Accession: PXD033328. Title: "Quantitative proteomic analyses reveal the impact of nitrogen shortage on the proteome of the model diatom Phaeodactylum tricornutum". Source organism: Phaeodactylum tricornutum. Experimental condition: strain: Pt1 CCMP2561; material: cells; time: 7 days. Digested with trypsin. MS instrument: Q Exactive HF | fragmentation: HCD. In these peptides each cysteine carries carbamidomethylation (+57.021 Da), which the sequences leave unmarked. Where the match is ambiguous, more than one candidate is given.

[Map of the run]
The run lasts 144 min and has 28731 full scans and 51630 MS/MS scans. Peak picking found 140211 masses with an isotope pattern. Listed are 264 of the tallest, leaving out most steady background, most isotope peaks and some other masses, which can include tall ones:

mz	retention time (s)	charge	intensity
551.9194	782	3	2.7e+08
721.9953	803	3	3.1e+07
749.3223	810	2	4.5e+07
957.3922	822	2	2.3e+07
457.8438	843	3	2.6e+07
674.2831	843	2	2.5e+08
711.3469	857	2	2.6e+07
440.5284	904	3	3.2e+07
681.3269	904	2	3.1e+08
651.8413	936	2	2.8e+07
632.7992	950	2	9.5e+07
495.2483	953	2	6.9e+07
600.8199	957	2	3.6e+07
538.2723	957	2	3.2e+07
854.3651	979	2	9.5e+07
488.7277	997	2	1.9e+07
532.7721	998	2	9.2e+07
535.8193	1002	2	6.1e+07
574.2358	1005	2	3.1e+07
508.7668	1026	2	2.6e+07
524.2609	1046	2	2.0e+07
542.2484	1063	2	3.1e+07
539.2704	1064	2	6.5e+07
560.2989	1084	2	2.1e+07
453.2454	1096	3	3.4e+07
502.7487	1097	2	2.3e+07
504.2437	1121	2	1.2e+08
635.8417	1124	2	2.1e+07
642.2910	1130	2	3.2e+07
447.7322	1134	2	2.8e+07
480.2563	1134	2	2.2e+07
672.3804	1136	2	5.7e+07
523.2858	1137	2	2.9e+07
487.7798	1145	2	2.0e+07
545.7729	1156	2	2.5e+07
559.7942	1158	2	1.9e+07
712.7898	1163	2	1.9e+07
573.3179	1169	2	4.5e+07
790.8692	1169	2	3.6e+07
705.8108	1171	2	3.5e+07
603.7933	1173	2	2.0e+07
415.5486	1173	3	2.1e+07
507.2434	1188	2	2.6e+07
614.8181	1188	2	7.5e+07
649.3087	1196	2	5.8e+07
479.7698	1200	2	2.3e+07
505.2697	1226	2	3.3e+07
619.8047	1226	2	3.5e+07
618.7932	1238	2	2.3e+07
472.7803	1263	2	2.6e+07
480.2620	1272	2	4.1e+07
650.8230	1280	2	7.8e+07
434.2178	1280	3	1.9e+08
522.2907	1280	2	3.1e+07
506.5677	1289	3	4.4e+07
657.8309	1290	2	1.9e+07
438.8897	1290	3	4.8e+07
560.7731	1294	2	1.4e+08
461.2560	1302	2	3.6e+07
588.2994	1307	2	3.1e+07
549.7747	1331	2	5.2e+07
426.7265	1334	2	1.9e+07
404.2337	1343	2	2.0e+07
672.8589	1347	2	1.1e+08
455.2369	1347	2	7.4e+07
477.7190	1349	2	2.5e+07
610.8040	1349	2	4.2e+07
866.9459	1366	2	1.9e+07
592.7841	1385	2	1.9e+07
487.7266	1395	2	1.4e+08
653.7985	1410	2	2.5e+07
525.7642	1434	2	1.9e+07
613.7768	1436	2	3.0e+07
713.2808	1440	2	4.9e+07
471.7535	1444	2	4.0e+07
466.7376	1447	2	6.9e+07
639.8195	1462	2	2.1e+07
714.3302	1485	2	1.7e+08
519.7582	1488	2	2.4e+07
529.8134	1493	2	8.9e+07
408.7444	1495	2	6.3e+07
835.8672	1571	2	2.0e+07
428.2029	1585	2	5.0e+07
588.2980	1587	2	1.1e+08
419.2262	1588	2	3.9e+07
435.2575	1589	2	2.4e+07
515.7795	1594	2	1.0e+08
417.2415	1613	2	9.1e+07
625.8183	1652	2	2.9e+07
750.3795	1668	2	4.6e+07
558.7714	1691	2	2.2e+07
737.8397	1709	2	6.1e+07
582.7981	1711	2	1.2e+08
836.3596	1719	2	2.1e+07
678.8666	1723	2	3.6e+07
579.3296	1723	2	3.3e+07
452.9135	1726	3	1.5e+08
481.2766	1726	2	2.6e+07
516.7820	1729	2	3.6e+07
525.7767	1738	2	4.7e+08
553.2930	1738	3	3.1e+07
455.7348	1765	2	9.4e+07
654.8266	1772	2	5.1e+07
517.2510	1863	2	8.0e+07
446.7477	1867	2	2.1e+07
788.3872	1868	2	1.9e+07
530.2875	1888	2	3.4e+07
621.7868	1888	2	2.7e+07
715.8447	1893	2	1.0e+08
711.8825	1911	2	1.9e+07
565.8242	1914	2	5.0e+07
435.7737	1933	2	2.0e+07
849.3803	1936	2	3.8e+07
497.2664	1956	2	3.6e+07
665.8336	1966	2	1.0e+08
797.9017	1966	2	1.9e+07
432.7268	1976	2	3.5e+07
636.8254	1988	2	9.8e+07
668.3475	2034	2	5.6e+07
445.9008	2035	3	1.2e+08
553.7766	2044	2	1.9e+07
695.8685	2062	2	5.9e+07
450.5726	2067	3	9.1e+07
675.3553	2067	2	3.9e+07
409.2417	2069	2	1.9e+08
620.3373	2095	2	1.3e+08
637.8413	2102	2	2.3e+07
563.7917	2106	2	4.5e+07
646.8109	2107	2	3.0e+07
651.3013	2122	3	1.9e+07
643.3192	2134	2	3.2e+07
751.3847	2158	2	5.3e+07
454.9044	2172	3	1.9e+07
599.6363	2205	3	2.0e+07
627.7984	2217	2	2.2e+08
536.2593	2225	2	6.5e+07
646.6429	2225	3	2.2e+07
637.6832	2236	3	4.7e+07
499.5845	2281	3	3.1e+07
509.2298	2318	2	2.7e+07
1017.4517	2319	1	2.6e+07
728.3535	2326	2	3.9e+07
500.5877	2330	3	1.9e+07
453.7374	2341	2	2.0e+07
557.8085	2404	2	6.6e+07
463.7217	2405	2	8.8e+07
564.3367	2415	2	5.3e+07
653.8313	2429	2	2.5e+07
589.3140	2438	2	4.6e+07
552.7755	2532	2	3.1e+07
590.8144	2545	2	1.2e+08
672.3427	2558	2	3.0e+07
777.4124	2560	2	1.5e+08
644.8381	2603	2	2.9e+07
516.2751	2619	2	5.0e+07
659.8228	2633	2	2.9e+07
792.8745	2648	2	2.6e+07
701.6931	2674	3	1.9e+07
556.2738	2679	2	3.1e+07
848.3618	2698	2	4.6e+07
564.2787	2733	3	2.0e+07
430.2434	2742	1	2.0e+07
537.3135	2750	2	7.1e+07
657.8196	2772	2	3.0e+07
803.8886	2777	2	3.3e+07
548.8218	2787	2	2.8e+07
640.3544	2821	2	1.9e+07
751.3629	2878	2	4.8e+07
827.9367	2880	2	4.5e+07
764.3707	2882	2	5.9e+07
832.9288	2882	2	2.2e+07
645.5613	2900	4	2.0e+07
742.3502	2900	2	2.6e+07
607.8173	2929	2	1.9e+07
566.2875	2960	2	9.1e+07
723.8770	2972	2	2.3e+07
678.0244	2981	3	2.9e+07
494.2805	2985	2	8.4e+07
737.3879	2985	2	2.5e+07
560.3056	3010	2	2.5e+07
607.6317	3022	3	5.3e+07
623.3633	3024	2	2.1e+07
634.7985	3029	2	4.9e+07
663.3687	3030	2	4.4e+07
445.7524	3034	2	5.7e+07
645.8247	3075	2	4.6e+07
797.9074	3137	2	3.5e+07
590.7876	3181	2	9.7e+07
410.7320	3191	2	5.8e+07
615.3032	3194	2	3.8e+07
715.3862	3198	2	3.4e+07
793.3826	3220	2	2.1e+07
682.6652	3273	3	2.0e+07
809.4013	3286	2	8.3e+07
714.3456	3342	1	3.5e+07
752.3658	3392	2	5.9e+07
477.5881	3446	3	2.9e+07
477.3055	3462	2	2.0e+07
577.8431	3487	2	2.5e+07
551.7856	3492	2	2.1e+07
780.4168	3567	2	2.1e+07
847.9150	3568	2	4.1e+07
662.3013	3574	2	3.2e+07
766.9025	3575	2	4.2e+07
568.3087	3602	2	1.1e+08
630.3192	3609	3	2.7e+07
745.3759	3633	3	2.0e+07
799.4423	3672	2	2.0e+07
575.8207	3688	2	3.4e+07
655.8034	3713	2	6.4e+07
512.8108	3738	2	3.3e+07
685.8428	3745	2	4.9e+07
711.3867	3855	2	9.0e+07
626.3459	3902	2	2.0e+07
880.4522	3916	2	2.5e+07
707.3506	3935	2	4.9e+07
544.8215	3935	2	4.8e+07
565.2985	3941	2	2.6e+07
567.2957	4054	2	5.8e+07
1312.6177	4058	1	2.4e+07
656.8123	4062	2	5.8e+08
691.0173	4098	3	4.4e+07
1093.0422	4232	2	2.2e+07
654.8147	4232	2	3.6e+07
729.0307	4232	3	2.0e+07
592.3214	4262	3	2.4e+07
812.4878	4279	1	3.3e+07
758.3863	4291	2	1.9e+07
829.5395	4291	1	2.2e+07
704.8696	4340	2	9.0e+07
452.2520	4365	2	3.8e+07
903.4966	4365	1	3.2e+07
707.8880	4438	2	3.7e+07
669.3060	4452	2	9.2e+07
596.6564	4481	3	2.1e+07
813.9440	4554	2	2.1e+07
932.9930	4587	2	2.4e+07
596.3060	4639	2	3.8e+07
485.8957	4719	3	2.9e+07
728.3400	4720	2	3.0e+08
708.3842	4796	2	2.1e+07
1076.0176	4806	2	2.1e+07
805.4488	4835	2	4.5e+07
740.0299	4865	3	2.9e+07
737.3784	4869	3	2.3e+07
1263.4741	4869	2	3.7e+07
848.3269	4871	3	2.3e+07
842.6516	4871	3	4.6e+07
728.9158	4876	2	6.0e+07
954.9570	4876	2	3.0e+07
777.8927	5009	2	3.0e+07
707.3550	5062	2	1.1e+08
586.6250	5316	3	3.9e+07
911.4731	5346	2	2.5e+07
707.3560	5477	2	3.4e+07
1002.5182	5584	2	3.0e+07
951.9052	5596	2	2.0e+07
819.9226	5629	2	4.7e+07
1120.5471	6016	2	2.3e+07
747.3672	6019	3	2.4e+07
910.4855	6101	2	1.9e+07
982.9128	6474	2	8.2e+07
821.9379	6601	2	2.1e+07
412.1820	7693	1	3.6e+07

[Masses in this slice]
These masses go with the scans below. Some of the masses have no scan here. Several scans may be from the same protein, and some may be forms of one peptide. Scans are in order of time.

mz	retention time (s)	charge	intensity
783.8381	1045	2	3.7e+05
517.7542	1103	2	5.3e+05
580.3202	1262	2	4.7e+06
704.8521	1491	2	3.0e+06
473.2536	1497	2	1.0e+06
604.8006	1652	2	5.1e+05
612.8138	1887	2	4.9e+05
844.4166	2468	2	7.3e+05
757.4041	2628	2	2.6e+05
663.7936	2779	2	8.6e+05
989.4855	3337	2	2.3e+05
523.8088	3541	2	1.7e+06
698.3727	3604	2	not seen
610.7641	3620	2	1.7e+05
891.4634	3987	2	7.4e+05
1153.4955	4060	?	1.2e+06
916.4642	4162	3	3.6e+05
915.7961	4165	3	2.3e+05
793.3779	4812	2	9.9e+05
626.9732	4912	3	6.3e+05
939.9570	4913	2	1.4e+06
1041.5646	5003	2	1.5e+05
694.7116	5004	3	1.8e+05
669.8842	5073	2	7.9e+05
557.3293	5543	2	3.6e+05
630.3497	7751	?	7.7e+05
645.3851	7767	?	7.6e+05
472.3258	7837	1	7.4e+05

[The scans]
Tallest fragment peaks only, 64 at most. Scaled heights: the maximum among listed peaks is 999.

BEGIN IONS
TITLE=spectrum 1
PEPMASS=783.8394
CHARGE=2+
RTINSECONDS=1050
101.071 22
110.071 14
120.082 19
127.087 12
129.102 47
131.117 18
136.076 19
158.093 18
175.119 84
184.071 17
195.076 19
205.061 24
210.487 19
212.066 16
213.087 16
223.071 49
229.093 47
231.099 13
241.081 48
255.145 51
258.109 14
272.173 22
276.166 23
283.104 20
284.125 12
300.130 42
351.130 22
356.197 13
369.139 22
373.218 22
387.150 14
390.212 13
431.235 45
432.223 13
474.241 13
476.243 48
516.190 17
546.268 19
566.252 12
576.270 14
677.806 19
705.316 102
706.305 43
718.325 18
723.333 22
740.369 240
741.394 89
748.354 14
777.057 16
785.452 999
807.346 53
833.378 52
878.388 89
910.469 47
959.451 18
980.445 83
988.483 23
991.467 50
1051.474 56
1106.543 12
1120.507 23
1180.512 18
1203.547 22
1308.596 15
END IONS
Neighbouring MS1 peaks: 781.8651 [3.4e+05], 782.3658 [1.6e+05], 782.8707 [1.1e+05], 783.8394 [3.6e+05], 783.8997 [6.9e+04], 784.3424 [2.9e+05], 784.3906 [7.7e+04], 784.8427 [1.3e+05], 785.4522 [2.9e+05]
Match: NNAM(ox)ELATDDAETR - 99%
Labelled peaks: 175.119 (y1) | 276.166 (y2) | 476.243 (y4) | 706.305 (y6) | 807.346 (y7) | 878.388 (y8) | 991.467 (y9) | 1120.507 (y10) | 229.093 (b2) | 300.130 (b3) | 158.093 (y1-NH3) | 1203.547 (y11-CH4SO) | 212.066 (b2-NH3) | 283.104 (b3-NH3)

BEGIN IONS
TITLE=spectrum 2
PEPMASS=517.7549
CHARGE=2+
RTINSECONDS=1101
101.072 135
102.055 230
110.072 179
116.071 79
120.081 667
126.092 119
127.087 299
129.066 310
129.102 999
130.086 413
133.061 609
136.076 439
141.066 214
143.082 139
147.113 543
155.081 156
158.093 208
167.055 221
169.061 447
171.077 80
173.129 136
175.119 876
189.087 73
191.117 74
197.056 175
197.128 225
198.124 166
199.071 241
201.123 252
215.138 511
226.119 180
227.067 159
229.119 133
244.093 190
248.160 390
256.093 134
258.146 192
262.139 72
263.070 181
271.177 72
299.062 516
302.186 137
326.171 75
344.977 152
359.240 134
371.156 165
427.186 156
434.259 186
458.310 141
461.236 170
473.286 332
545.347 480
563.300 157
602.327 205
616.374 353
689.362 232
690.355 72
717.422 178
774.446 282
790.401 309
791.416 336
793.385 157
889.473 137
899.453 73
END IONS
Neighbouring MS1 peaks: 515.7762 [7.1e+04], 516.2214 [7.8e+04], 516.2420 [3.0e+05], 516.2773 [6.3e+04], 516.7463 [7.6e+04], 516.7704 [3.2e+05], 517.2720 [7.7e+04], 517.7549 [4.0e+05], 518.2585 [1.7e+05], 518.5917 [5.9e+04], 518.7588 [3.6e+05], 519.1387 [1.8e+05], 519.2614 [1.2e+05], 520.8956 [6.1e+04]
Match: DQDLESVTK - 85%
Labelled peaks: 147.113 (y1) | 248.160 (y2) | 434.259 (y4) | 563.300 (y5) | 791.416 (y7) | 244.093 (b2) | 129.102 (y1-H2O) | 130.086 (y1-NH3) | 227.067 (b2-NH3) | 101.072 (imm. Q) | 102.055 (imm. E)

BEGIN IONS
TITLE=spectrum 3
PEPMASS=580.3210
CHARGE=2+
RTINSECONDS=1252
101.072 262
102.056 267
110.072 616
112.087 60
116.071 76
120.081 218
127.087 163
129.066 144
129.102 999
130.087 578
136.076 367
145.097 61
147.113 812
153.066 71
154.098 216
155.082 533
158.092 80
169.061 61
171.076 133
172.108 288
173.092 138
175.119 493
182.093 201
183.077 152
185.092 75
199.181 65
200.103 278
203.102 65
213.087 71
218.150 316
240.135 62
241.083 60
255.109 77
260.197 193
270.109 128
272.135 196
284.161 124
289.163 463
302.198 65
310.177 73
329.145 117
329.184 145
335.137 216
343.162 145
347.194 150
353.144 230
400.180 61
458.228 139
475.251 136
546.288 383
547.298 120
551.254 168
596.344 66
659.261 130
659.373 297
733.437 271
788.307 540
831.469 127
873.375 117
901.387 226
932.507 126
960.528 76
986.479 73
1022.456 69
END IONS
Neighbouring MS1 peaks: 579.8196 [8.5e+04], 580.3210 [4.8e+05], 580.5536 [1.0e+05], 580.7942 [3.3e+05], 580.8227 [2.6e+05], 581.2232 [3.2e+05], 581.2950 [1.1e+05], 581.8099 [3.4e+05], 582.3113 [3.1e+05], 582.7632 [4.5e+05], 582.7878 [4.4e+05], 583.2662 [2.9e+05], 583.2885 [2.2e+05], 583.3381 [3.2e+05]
Match: QASTLIAQEAK - 99%
Labelled peaks: 147.113 (y1) | 218.150 (y2) | 347.194 (y3) | 475.251 (y4) | 546.288 (y5) | 659.373 (y6) | 960.528 (y9) | 200.103 (b2) | 129.102 (y1-H2O) | 130.087 (y1-NH3) | 329.184 (y3-H2O) | 458.228 (y4-NH3) | 182.093 (b2-H2O) | 183.077 (b2-NH3) | 270.109 (b3-NH3) | 596.344 (b6-H2O) | 101.072 (a1) | 172.108 (a2) | 329.145 (internal-AQE) | 400.180 (internal-AQEA) | 102.056 (imm. E)

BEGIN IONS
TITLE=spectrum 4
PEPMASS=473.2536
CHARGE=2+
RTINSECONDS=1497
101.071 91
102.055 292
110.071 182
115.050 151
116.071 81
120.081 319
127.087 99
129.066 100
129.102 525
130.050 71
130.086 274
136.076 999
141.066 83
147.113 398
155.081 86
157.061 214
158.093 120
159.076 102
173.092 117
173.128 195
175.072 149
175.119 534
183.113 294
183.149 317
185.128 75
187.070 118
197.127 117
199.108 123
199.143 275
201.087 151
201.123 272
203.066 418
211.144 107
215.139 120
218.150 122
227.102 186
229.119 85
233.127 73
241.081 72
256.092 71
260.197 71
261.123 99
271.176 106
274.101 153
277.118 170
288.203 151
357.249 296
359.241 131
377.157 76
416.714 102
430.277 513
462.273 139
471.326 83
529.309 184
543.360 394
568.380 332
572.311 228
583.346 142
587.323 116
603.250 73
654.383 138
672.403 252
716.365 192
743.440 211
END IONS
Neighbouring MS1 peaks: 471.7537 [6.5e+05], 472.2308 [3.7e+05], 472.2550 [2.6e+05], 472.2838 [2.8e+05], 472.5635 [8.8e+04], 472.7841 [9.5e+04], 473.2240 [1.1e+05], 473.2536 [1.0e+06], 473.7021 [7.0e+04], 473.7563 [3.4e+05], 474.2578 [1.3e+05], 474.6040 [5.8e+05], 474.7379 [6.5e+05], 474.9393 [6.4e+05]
Match: SDAEIAAIR - 99%
Labelled peaks: 175.119 (y1) | 288.203 (y2) | 359.241 (y3) | 430.277 (y4) | 543.360 (y5) | 672.403 (y6) | 743.440 (y7) | 203.066 (b2) | 274.101 (b3) | 158.093 (y1-NH3) | 271.176 (y2-NH3) | 256.092 (b3-H2O) | 175.072 (a2) | 102.055 (imm. E)

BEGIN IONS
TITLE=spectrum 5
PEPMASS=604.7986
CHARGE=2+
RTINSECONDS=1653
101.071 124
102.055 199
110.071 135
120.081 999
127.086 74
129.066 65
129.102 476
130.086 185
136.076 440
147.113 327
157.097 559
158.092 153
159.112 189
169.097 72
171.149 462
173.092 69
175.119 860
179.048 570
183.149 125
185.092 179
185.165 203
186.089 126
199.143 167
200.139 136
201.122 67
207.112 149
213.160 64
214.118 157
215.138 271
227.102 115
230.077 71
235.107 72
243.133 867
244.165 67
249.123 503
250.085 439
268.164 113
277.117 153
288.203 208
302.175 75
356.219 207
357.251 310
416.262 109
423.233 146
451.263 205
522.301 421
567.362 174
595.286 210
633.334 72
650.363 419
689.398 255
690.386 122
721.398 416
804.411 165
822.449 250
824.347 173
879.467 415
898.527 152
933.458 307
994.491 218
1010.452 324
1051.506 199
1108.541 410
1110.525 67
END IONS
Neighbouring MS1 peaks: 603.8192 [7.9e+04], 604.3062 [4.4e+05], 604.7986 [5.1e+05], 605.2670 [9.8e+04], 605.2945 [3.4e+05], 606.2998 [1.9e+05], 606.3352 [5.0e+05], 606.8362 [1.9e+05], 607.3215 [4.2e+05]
Match: VVSVNDGDTFR - 99%
Labelled peaks: 175.119 (y1) | 423.233 (y3) | 595.286 (y5) | 824.347 (y7) | 1010.452 (y9) | 199.143 (b2) | 158.092 (y1-NH3) | 268.164 (b3-H2O) | 171.149 (a2) | 120.081 (imm. F)

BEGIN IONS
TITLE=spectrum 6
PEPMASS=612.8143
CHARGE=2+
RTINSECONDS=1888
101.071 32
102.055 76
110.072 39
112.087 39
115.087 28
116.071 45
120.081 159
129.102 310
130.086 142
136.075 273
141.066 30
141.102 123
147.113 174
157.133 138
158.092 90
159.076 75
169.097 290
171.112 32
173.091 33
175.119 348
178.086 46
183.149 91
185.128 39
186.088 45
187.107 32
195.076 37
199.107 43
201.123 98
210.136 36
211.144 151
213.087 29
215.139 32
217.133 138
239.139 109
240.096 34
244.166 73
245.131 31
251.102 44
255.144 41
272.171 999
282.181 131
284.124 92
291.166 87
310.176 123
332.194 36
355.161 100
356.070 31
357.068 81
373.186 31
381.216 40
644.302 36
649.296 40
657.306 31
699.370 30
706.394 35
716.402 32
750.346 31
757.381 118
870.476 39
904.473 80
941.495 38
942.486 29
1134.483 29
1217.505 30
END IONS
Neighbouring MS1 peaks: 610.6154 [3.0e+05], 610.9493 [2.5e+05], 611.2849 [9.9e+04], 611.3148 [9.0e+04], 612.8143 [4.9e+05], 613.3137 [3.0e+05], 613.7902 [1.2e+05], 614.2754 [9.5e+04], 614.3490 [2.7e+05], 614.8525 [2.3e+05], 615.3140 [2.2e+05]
Match: DAPAIIQEDPR - 99%
Labelled peaks: 175.119 (y1) | 272.171 (y2) | 644.302 (y5) | 757.381 (y6) | 870.476 (y7) | 941.495 (y8) | 284.124 (b3) | 355.161 (b4) | 158.092 (y1-NH3) | 255.144 (y2-NH3) | 159.076 (a2) | 282.181 (internal-PAI) | 101.071 (imm. Q) | 102.055 (imm. E) | 112.087 (imm. R-NH3)

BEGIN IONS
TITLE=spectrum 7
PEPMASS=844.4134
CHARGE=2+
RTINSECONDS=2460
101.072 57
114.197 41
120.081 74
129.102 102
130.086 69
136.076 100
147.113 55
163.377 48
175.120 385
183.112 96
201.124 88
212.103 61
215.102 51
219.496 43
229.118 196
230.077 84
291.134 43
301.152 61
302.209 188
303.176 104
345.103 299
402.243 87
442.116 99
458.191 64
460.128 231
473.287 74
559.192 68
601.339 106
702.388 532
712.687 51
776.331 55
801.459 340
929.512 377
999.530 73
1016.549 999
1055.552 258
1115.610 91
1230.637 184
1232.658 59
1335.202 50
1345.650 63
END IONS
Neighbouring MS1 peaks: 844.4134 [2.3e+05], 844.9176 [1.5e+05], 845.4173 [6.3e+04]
Match: IDGGDDVSQVTQAVQR - 99%
Labelled peaks: 175.120 (y1) | 303.176 (y2) | 402.243 (y3) | 473.287 (y4) | 601.339 (y5) | 702.388 (y6) | 801.459 (y7) | 929.512 (y8) | 1016.549 (y9) | 1115.610 (y10) | 1230.637 (y11) | 1345.650 (y12) | 229.118 (b2) | 458.191 (b5) | 999.530 (y9-NH3) | 201.124 (a2) | 215.102 (internal-DV) | 230.077 (internal-DGG) | 301.152 (internal-TQA) | 345.103 (internal-DGGD) | 101.072 (imm. Q)

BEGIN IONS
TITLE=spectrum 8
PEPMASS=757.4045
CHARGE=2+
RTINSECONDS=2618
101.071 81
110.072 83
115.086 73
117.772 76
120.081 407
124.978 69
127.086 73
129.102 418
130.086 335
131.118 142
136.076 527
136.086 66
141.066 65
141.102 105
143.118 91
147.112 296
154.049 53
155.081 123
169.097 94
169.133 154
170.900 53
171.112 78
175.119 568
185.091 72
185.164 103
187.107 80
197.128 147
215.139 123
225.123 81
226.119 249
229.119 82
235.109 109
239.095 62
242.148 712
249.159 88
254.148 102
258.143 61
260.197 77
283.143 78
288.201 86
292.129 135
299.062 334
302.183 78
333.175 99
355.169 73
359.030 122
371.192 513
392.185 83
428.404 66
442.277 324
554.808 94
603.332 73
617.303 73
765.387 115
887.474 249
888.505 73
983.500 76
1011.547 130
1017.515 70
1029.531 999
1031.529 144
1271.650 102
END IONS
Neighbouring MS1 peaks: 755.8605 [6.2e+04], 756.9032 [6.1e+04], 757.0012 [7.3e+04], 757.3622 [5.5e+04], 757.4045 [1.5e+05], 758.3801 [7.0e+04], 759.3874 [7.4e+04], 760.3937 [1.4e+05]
Match: LQELPTTINPSGSR via the M+1 peak - 60%
Labelled peaks: 175.119 (y1) | 617.303 (y6) | 1029.531 (y10) | 1271.650 (y12) | 242.148 (b2) | 371.192 (b3) | 225.123 (b2-NH3) | 101.071 (imm. Q)

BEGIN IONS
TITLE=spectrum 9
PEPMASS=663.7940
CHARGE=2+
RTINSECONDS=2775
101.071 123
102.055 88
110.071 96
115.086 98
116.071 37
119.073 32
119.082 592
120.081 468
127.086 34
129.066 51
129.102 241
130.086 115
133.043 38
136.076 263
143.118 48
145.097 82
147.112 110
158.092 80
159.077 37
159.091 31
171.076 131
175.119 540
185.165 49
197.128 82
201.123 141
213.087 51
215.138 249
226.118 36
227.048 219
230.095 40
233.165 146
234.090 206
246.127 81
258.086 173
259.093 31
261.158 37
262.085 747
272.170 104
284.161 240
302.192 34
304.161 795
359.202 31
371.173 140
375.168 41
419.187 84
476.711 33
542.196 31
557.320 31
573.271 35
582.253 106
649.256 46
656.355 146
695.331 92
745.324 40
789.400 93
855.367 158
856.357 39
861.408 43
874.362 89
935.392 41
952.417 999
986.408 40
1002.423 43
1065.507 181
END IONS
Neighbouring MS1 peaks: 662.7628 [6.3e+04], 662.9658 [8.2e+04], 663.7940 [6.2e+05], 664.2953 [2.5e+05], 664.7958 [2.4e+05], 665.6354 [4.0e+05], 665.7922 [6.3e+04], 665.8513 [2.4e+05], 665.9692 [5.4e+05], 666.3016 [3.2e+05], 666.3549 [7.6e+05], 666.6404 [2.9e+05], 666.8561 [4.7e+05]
Match: TCLPCIYDER - 99%
Labelled peaks: 175.119 (y1) | 304.161 (y2) | 419.187 (y3) | 582.253 (y4) | 695.331 (y5) | 855.367 (y6) | 952.417 (y7) | 476.711 (y7++) | 1065.507 (y8) | 262.085 (b2) | 375.168 (b3) | 745.324 (b6) | 158.092 (y1-NH3) | 935.392 (y7-NH3) | 234.090 (a2) | 371.173 (internal-CLP) | 102.055 (imm. E) | 133.043 (imm. C(cam)) | 136.076 (imm. Y)

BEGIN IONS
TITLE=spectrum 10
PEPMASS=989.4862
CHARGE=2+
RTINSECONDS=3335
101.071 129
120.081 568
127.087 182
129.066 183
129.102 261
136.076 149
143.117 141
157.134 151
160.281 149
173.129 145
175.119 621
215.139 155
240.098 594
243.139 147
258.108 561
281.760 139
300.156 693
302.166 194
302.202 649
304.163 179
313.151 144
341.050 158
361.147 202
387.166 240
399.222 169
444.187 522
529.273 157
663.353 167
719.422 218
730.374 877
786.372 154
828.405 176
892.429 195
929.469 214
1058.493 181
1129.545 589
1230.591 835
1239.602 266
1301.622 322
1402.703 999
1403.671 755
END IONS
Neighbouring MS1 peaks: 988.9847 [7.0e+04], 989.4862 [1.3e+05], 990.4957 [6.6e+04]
Match: EQFGITATAEAQPSLEER via the M+1 peak - 99%
Labelled peaks: 175.119 (y1) | 304.163 (y2) | 730.374 (y6) | 929.469 (y8) | 1058.493 (y9) | 1129.545 (y10) | 1230.591 (y11) | 1301.622 (y12) | 1402.703 (y13) | 258.108 (b2) | 240.098 (b2-H2O) | 387.166 (b3-H2O) | 444.187 (b4-H2O) | 215.139 (internal-IT) | 313.151 (internal-QPS) | 101.071 (imm. Q) | 120.081 (imm. F)

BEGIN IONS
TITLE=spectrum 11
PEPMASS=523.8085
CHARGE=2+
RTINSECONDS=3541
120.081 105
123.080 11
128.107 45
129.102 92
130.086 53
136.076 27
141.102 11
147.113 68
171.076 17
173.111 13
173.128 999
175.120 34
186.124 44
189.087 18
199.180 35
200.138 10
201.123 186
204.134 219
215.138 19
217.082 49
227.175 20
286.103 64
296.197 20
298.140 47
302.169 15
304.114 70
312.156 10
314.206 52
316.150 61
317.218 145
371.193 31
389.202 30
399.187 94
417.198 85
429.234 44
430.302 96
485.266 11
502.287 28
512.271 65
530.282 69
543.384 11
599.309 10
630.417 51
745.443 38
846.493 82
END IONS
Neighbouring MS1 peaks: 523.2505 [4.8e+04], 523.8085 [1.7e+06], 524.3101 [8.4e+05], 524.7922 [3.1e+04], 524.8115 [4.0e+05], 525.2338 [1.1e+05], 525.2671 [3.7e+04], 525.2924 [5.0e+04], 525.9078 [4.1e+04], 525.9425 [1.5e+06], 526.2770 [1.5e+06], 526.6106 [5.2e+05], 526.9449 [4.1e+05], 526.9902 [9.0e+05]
Match: SLTDSILIGK - 99%
Labelled peaks: 147.113 (y1) | 204.134 (y2) | 317.218 (y3) | 430.302 (y4) | 543.384 (y5) | 630.417 (y6) | 745.443 (y7) | 846.493 (y8) | 201.123 (b2) | 302.169 (b3) | 417.198 (b4) | 129.102 (y1-H2O) | 130.086 (y1-NH3) | 186.124 (y2-H2O) | 399.187 (b4-H2O) | 173.128 (a2) | 389.202 (a4) | 189.087 (internal-TD-CO) | 199.180 (internal-IL-CO) | 215.138 (internal-LT) | 217.082 (internal-TD) | 227.175 (internal-IL) | 286.103 (internal-TDS-H2O) | 296.197 (internal-SIL-H2O) | 298.140 (internal-DSI-H2O) | 304.114 (internal-TDS) | 314.206 (internal-SIL) | 316.150 (internal-DSI) | 429.234 (internal-DSIL)

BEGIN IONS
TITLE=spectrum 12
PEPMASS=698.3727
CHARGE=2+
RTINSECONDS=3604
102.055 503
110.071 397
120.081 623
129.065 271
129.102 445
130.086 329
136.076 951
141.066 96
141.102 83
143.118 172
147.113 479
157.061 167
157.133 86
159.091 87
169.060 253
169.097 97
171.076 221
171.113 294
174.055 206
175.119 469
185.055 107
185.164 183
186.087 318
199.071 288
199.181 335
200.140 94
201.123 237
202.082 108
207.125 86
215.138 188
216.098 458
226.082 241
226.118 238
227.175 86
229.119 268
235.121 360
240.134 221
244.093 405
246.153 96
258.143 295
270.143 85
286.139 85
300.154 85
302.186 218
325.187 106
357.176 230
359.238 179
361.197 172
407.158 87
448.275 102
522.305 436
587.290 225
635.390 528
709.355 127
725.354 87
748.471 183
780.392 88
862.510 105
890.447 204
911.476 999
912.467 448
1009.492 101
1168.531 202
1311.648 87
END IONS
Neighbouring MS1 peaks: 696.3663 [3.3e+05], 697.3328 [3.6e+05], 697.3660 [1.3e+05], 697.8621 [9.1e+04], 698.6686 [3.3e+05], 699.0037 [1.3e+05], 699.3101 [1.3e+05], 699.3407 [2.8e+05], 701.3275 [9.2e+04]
Match: VASNIPQVPEWR - 99%
Labelled peaks: 175.119 (y1) | 361.197 (y2) | 587.290 (y4) | 911.476 (y7) | 171.113 (b2) | 258.143 (b3) | 240.134 (b3-H2O) | 143.118 (a2) | 102.055 (imm. E) | 159.091 (imm. W)
Another precursor seems to contribute: NEYAAPHGFVDLATCTTVK/3 at m/z 698.67, with 147.113 (y1) | 244.093 (b2) | 407.158 (b3) | 448.275 (y4) | 709.355 (y6) | 780.392 (y7)

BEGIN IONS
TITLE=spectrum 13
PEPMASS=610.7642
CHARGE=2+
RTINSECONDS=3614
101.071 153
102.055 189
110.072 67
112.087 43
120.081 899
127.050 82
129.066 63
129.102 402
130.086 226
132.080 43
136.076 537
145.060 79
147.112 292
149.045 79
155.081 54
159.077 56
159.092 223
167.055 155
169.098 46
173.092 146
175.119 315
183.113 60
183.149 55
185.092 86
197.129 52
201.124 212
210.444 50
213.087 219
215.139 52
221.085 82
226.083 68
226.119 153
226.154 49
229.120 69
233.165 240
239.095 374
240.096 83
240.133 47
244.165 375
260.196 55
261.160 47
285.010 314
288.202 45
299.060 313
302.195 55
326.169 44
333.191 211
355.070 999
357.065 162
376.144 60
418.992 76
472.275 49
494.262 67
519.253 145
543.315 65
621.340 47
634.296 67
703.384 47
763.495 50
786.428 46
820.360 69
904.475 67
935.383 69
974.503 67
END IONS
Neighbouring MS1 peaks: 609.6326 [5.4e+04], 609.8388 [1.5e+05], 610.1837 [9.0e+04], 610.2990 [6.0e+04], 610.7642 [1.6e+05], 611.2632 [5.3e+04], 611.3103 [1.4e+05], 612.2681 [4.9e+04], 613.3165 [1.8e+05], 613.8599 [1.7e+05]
Match: GDIDWDGEWK - 90%
Labelled peaks: 147.112 (y1) | 333.191 (y2) | 519.253 (y4) | 820.360 (y6) | 935.383 (y7) | 129.102 (y1-H2O) | 130.086 (y1-NH3) | 145.060 (a2) | 102.055 (imm. E) | 159.092 (imm. W)

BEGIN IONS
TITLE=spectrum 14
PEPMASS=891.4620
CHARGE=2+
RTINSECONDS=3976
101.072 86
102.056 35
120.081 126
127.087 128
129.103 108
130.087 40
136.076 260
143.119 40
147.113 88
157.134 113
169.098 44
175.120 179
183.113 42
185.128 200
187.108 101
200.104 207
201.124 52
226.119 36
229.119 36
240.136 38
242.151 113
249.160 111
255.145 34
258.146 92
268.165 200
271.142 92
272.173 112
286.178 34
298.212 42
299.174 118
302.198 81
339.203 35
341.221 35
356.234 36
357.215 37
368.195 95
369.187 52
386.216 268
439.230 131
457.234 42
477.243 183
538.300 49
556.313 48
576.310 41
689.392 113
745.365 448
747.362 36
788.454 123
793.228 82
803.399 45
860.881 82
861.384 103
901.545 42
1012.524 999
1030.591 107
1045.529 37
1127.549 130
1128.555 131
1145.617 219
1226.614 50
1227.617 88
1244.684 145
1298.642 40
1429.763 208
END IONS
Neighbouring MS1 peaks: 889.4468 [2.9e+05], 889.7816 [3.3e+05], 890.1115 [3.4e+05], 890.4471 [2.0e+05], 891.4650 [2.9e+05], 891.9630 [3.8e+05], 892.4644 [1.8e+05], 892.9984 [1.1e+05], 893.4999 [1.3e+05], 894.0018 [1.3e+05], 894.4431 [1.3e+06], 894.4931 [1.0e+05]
Match: VSVAQAVDPAVPFDNPR - 99%
Labelled peaks: 175.120 (y1) | 272.173 (y2) | 386.216 (y3) | 745.365 (y6) | 1012.524 (y9) | 1127.549 (y10) | 1226.614 (y11) | 187.108 (b2) | 286.178 (b3) | 357.215 (b4) | 556.313 (b6) | 255.145 (y2-NH3) | 369.187 (y3-NH3) | 169.098 (b2-H2O) | 268.165 (b3-H2O) | 339.203 (b4-H2O) | 538.300 (b6-H2O) | 200.104 (internal-AQ) | 240.136 (internal-SVA-H2O) | 258.146 (internal-SVA) | 271.142 (internal-AQA) | 299.174 (internal-VAQ) | 101.072 (imm. Q) | 120.081 (imm. F) | 1128.555 (y10 13C)

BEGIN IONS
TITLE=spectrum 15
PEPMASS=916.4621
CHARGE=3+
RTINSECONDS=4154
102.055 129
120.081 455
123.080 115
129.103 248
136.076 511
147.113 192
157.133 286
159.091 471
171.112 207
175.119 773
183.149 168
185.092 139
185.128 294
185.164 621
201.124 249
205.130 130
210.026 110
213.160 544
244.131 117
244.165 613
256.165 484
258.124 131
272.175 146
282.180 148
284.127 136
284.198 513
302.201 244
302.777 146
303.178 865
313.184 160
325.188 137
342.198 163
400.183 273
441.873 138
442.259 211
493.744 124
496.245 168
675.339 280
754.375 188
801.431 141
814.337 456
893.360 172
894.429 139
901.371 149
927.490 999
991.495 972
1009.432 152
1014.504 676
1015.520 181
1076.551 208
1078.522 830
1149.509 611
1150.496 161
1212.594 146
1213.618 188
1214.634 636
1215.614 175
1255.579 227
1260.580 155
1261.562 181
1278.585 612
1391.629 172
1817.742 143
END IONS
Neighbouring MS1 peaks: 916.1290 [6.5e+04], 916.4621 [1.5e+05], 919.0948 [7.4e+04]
Match: LVAASPSQGGGTGGDLVSLSPTEM(ox)LTQR via the M+2 peak - 90%
Labelled peaks: 175.119 (y1) | 303.178 (y2) | 894.429 (y7) | 991.495 (y8) | 496.245 (y8++) | 1078.522 (y9) | 213.160 (b2) | 284.198 (b3) | 442.259 (b5) | 1255.579 (b15) | 927.490 (y8-CH4SO) | 1214.634 (y11-CH4SO) | 185.164 (a2) | 400.183 (internal-SPSQ) | 102.055 (imm. E)

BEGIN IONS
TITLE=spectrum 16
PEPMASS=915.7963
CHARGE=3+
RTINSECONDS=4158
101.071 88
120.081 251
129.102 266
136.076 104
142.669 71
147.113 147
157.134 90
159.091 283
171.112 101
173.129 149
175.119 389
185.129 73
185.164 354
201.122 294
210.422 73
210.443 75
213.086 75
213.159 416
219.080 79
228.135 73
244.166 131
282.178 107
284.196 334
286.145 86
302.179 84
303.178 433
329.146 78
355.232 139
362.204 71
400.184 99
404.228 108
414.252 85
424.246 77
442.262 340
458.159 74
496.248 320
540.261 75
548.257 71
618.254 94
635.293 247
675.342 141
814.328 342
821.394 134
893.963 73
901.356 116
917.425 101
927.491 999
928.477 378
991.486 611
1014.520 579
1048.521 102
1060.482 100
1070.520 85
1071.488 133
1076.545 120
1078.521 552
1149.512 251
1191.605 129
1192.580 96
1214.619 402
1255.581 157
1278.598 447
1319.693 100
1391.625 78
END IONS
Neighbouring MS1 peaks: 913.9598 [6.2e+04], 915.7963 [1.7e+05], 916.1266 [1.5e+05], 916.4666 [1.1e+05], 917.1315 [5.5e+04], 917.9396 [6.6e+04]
Match: LVAASPSQGGGTGGDLVSLSPTEM(ox)LTQR - 90%
Labelled peaks: 175.119 (y1) | 303.178 (y2) | 404.228 (y3) | 991.486 (y8) | 496.248 (y8++) | 1078.521 (y9) | 1191.605 (y10) | 821.394 (y25+++) | 213.159 (b2) | 284.196 (b3) | 355.232 (b4) | 442.262 (b5) | 1255.581 (b15) | 927.491 (y8-CH4SO) | 1014.520 (y9-CH4SO) | 185.164 (a2) | 400.184 (internal-SPSQ) | 101.071 (imm. Q)

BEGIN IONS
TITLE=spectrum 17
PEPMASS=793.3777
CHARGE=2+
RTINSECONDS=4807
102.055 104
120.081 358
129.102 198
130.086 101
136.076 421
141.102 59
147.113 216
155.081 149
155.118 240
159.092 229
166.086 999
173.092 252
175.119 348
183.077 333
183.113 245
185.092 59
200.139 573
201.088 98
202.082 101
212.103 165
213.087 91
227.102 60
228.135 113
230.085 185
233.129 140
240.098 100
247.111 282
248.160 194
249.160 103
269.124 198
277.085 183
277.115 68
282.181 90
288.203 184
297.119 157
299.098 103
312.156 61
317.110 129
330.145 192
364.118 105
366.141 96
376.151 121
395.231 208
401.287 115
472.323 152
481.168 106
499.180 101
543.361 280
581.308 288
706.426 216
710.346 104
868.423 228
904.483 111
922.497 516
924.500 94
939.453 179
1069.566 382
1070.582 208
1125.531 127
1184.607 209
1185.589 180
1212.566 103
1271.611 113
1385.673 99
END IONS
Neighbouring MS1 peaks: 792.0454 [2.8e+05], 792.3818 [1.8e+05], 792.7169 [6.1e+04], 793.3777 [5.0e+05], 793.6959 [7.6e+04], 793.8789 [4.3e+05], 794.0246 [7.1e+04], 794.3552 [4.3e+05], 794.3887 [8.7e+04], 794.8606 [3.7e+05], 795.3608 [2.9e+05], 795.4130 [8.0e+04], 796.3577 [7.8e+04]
Match: EAGGSDFESYAAILR - 99%
Labelled peaks: 175.119 (y1) | 288.203 (y2) | 401.287 (y3) | 472.323 (y4) | 543.361 (y5) | 706.426 (y6) | 922.497 (y8) | 1069.566 (y9) | 1184.607 (y10) | 1271.611 (y11) | 1385.673 (y13) | 201.088 (b2) | 904.483 (y8-H2O) | 183.077 (b2-H2O) | 240.098 (b3-H2O) | 297.119 (b4-H2O) | 499.180 (b6-H2O) | 102.055 (a1) | 173.092 (a2) | 202.082 (internal-GGS) | 317.110 (internal-GGSD) | 120.081 (imm. F) | 136.076 (imm. Y)

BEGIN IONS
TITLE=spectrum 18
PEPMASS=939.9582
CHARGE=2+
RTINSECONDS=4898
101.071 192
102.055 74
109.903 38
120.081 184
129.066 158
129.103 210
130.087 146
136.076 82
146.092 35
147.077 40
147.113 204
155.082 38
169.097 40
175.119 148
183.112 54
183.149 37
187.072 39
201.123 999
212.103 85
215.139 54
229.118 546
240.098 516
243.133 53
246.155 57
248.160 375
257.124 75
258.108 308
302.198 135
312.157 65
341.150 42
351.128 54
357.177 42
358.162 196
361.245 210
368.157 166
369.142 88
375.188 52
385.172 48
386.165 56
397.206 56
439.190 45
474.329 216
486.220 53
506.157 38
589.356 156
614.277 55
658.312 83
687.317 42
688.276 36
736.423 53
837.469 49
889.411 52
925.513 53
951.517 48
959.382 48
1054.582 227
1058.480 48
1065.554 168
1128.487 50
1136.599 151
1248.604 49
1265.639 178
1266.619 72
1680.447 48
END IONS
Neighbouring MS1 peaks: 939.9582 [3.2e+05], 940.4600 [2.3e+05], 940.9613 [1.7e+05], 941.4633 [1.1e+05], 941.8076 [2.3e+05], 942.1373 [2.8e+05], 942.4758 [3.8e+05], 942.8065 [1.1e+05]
Match: DLEQQEANNTFDLLTK - 99%
Labelled peaks: 147.113 (y1) | 248.160 (y2) | 361.245 (y3) | 474.329 (y4) | 589.356 (y5) | 736.423 (y6) | 837.469 (y7) | 951.517 (y8) | 1065.554 (y9) | 1136.599 (y10) | 1265.639 (y11) | 229.118 (b2) | 358.162 (b3) | 486.220 (b4) | 614.277 (b5) | 129.103 (y1-H2O) | 130.087 (y1-NH3) | 1248.604 (y11-NH3) | 201.123 (a2) | 215.139 (internal-LT) | 240.098 (internal-EQ-H2O) | 243.133 (internal-LE) | 257.124 (internal-QQ) | 258.108 (internal-EQ) | 368.157 (internal-EQQ-H2O) | 386.165 (internal-EQQ) | 101.071 (imm. Q) | 102.055 (imm. E) | 120.081 (imm. F)

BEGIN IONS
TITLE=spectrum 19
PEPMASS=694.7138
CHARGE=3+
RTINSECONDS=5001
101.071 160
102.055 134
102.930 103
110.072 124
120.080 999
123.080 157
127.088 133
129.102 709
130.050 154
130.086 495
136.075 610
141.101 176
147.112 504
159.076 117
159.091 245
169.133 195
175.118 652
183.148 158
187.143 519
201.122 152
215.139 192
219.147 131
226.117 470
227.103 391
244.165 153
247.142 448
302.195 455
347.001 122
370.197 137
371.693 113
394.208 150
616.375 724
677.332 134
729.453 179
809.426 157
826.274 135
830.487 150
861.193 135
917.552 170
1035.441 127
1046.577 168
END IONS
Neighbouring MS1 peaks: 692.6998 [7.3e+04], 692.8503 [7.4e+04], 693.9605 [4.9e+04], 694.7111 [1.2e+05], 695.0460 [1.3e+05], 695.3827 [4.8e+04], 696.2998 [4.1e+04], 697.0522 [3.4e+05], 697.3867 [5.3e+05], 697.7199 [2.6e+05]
Match: VFAPAPQPEVESTISVAALR - 90%
Labelled peaks: 175.118 (y1) | 616.375 (y6) | 729.453 (y7) | 1046.577 (y10) | 247.142 (b2) | 219.147 (a2) | 394.208 (internal-PAPQ) | 101.071 (imm. Q) | 102.055 (imm. E) | 120.080 (imm. F)

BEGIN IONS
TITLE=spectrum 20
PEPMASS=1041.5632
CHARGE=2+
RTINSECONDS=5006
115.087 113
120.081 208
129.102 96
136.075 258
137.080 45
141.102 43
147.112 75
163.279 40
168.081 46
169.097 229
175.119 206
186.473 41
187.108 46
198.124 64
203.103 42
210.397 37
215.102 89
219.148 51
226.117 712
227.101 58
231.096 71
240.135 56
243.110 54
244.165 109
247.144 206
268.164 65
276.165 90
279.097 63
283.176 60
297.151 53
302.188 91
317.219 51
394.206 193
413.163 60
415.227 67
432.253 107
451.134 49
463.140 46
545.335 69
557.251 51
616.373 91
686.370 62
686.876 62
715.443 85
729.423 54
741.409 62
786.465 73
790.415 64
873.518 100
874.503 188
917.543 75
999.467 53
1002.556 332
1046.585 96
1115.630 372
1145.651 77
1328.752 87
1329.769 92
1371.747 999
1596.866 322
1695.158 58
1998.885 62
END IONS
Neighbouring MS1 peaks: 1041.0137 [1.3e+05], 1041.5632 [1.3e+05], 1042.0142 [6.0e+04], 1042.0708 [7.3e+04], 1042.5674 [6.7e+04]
Same neutral mass as scan 19, in a different charge state and at about the same time. Recurring here: that scan's b2, y1, y6 and y10.
Match: VFAPAPQPEVESTISVAALR - 90%
Labelled peaks: 175.119 (y1) | 616.373 (y6) | 917.543 (y9) | 1046.585 (y10) | 1145.651 (y11) | 1371.747 (y13) | 686.370 (y13++) | 1596.866 (y15) | 247.144 (b2) | 415.227 (b4) | 741.409 (y14-H2O++) | 790.415 (b8-H2O) | 219.148 (a2) | 240.135 (internal-APA) | 394.206 (internal-PAPQ) | 120.081 (imm. F) | 686.876 (y13++ 13C)

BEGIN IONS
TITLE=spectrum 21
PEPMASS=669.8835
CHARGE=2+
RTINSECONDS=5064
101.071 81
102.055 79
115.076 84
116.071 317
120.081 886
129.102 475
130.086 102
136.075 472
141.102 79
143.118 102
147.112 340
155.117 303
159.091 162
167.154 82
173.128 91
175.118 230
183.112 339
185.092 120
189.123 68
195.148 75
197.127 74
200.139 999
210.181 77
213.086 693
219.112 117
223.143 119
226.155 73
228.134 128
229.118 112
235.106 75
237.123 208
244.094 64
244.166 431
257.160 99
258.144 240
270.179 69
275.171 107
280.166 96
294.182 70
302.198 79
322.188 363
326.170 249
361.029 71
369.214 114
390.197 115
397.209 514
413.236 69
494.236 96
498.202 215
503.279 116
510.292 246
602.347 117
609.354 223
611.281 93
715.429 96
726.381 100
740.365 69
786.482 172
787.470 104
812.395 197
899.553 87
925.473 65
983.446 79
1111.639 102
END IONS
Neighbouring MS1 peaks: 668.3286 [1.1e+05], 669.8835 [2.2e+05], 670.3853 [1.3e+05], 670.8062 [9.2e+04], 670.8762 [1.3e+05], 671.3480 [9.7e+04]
Match: NLPDIAIVIDQK - 99%
Labelled peaks: 147.112 (y1) | 275.171 (y2) | 390.197 (y3) | 503.279 (y4) | 602.347 (y5) | 715.429 (y6) | 786.482 (y7) | 899.553 (y8) | 1111.639 (y10) | 228.134 (b2) | 129.102 (y1-H2O) | 130.086 (y1-NH3) | 257.160 (y2-H2O) | 258.144 (y2-NH3) | 200.139 (a2) | 326.170 (internal-LPD) | 397.209 (internal-PDIA) | 413.236 (internal-DIAI) | 510.292 (internal-PDIAI) | 101.071 (imm. Q)

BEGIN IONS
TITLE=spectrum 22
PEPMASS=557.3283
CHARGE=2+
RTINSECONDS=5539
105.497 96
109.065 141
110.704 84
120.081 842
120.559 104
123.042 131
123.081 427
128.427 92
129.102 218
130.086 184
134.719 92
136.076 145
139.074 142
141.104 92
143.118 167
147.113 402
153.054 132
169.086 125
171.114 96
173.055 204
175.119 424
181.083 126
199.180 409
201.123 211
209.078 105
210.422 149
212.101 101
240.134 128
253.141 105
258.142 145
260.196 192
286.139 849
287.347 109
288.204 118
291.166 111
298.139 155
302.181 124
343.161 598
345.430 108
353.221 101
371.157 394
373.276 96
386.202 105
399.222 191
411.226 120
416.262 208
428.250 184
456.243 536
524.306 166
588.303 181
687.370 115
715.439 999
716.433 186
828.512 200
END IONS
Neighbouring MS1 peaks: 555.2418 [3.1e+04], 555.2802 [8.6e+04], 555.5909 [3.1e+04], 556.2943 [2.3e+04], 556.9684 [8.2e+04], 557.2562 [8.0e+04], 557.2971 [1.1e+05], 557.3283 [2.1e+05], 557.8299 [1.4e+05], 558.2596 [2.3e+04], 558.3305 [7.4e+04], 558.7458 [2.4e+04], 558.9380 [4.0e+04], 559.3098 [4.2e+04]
Match: GDLIGGLDLLK - 50%; or GDLIGGLDILK - 50%
The I/L forms fit the peaks equally well.
Labelled peaks under the best match: 147.113 (y1) | 260.196 (y2) | 373.276 (y3) | 715.439 (y7) | 828.512 (y8) | 173.055 (b2) | 286.139 (b3) | 399.222 (b4) | 456.243 (b5) | 129.102 (y1-H2O) | 130.086 (y1-NH3) | 258.142 (a3) | 428.250 (a5) | 343.161 (internal-GGLD)

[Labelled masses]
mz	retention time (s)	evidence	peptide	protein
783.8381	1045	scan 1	NNAM(ox)ELATDDAETR	Uncharacterized protein (B7GBY7)
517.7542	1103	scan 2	DQDLESVTK	Uncharacterized protein (A0A8J9SAZ8)
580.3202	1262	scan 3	QASTLIAQEAK	rps2
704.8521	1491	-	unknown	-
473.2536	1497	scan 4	SDAEIAAIR	Uncharacterized protein (B7GD51)
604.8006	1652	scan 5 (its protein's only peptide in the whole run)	VVSVNDGDTFR	TNase-like domain-containing protein (B7FP60) (rests on one peptide)
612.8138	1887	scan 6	DAPAIIQEDPR	Uncharacterized protein (B7GBY7)
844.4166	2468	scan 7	IDGGDDVSQVTQAVQR	Thioredoxin domain-containing protein (A0A8J9S1N0)
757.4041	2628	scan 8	LQELPTTINPSGSR via the M+1 peak (uncertain)	Uncharacterized protein (B7GBY7), if the peptide is right
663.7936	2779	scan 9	TCLPCIYDER	Uncharacterized protein (B7FTF6)
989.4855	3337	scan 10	EQFGITATAEAQPSLEER via the M+1 peak	Thioredoxin domain-containing protein (A0A8J9S1N0)
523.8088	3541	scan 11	SLTDSILIGK	rps2
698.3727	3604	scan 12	VASNIPQVPEWR	Uncharacterized protein (B7GD51)
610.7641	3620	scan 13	GDIDWDGEWK	Uncharacterized protein (B7GD51)
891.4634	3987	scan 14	VSVAQAVDPAVPFDNPR	Uncharacterized protein (B7FTF6)
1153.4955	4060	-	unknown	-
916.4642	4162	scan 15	LVAASPSQGGGTGGDLVSLSPTEM(ox)LTQR via the M+2 peak	Thioredoxin domain-containing protein (A0A8J9S1N0)
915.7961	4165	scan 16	LVAASPSQGGGTGGDLVSLSPTEM(ox)LTQR	Thioredoxin domain-containing protein (A0A8J9S1N0)
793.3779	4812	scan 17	EAGGSDFESYAAILR	Uncharacterized protein (B7FTF6)
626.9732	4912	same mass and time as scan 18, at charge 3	DLEQQEANNTFDLLTK	rps2
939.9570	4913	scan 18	DLEQQEANNTFDLLTK	rps2
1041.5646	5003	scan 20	VFAPAPQPEVESTISVAALR	Uncharacterized protein (B7FTF6)
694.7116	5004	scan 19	VFAPAPQPEVESTISVAALR	Uncharacterized protein (B7FTF6)
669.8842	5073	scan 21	NLPDIAIVIDQK	rps2
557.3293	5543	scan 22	GDLIGGLDLLK (I or L uncertain)	Thioredoxin domain-containing protein (A0A8J9S1N0)
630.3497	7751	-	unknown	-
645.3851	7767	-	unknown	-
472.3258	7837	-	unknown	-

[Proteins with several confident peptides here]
- Scans 1 and 6: 2 peptides of Uncharacterized protein (PHATRDRAFT_30636, B7GBY7). These scans cover residues 337-347 and 355-368 of its 483 residues. Scan 8 may belong here too.
- Scans 3, 11, 18 and 21: 4 peptides of Small ribosomal subunit protein uS2c (rps2, A0T0E0). These scans cover residues 75-85, 116-131, 156-167 and 216-225 of its 226 residues.
- Scans 4, 12 and 13: 3 peptides of Uncharacterized protein (PHATRDRAFT_50156, B7GD51). These scans cover residues 71-80, 100-108 and 120-131 of its 174 residues.
- Scans 7, 10, 15, 16 and 22: 4 peptides of Thioredoxin domain-containing protein (PTTT1_LOCUS9128, A0A8J9S1N0). These scans cover residues 88-131, 202-212 and 222-239 of its 338 residues.
- Scans 9, 14, 17, 19 and 20: 4 peptides of Uncharacterized protein (PHATRDRAFT_43777, B7FTF6). These scans cover residues 39-90 and 100-109 of its 225 residues.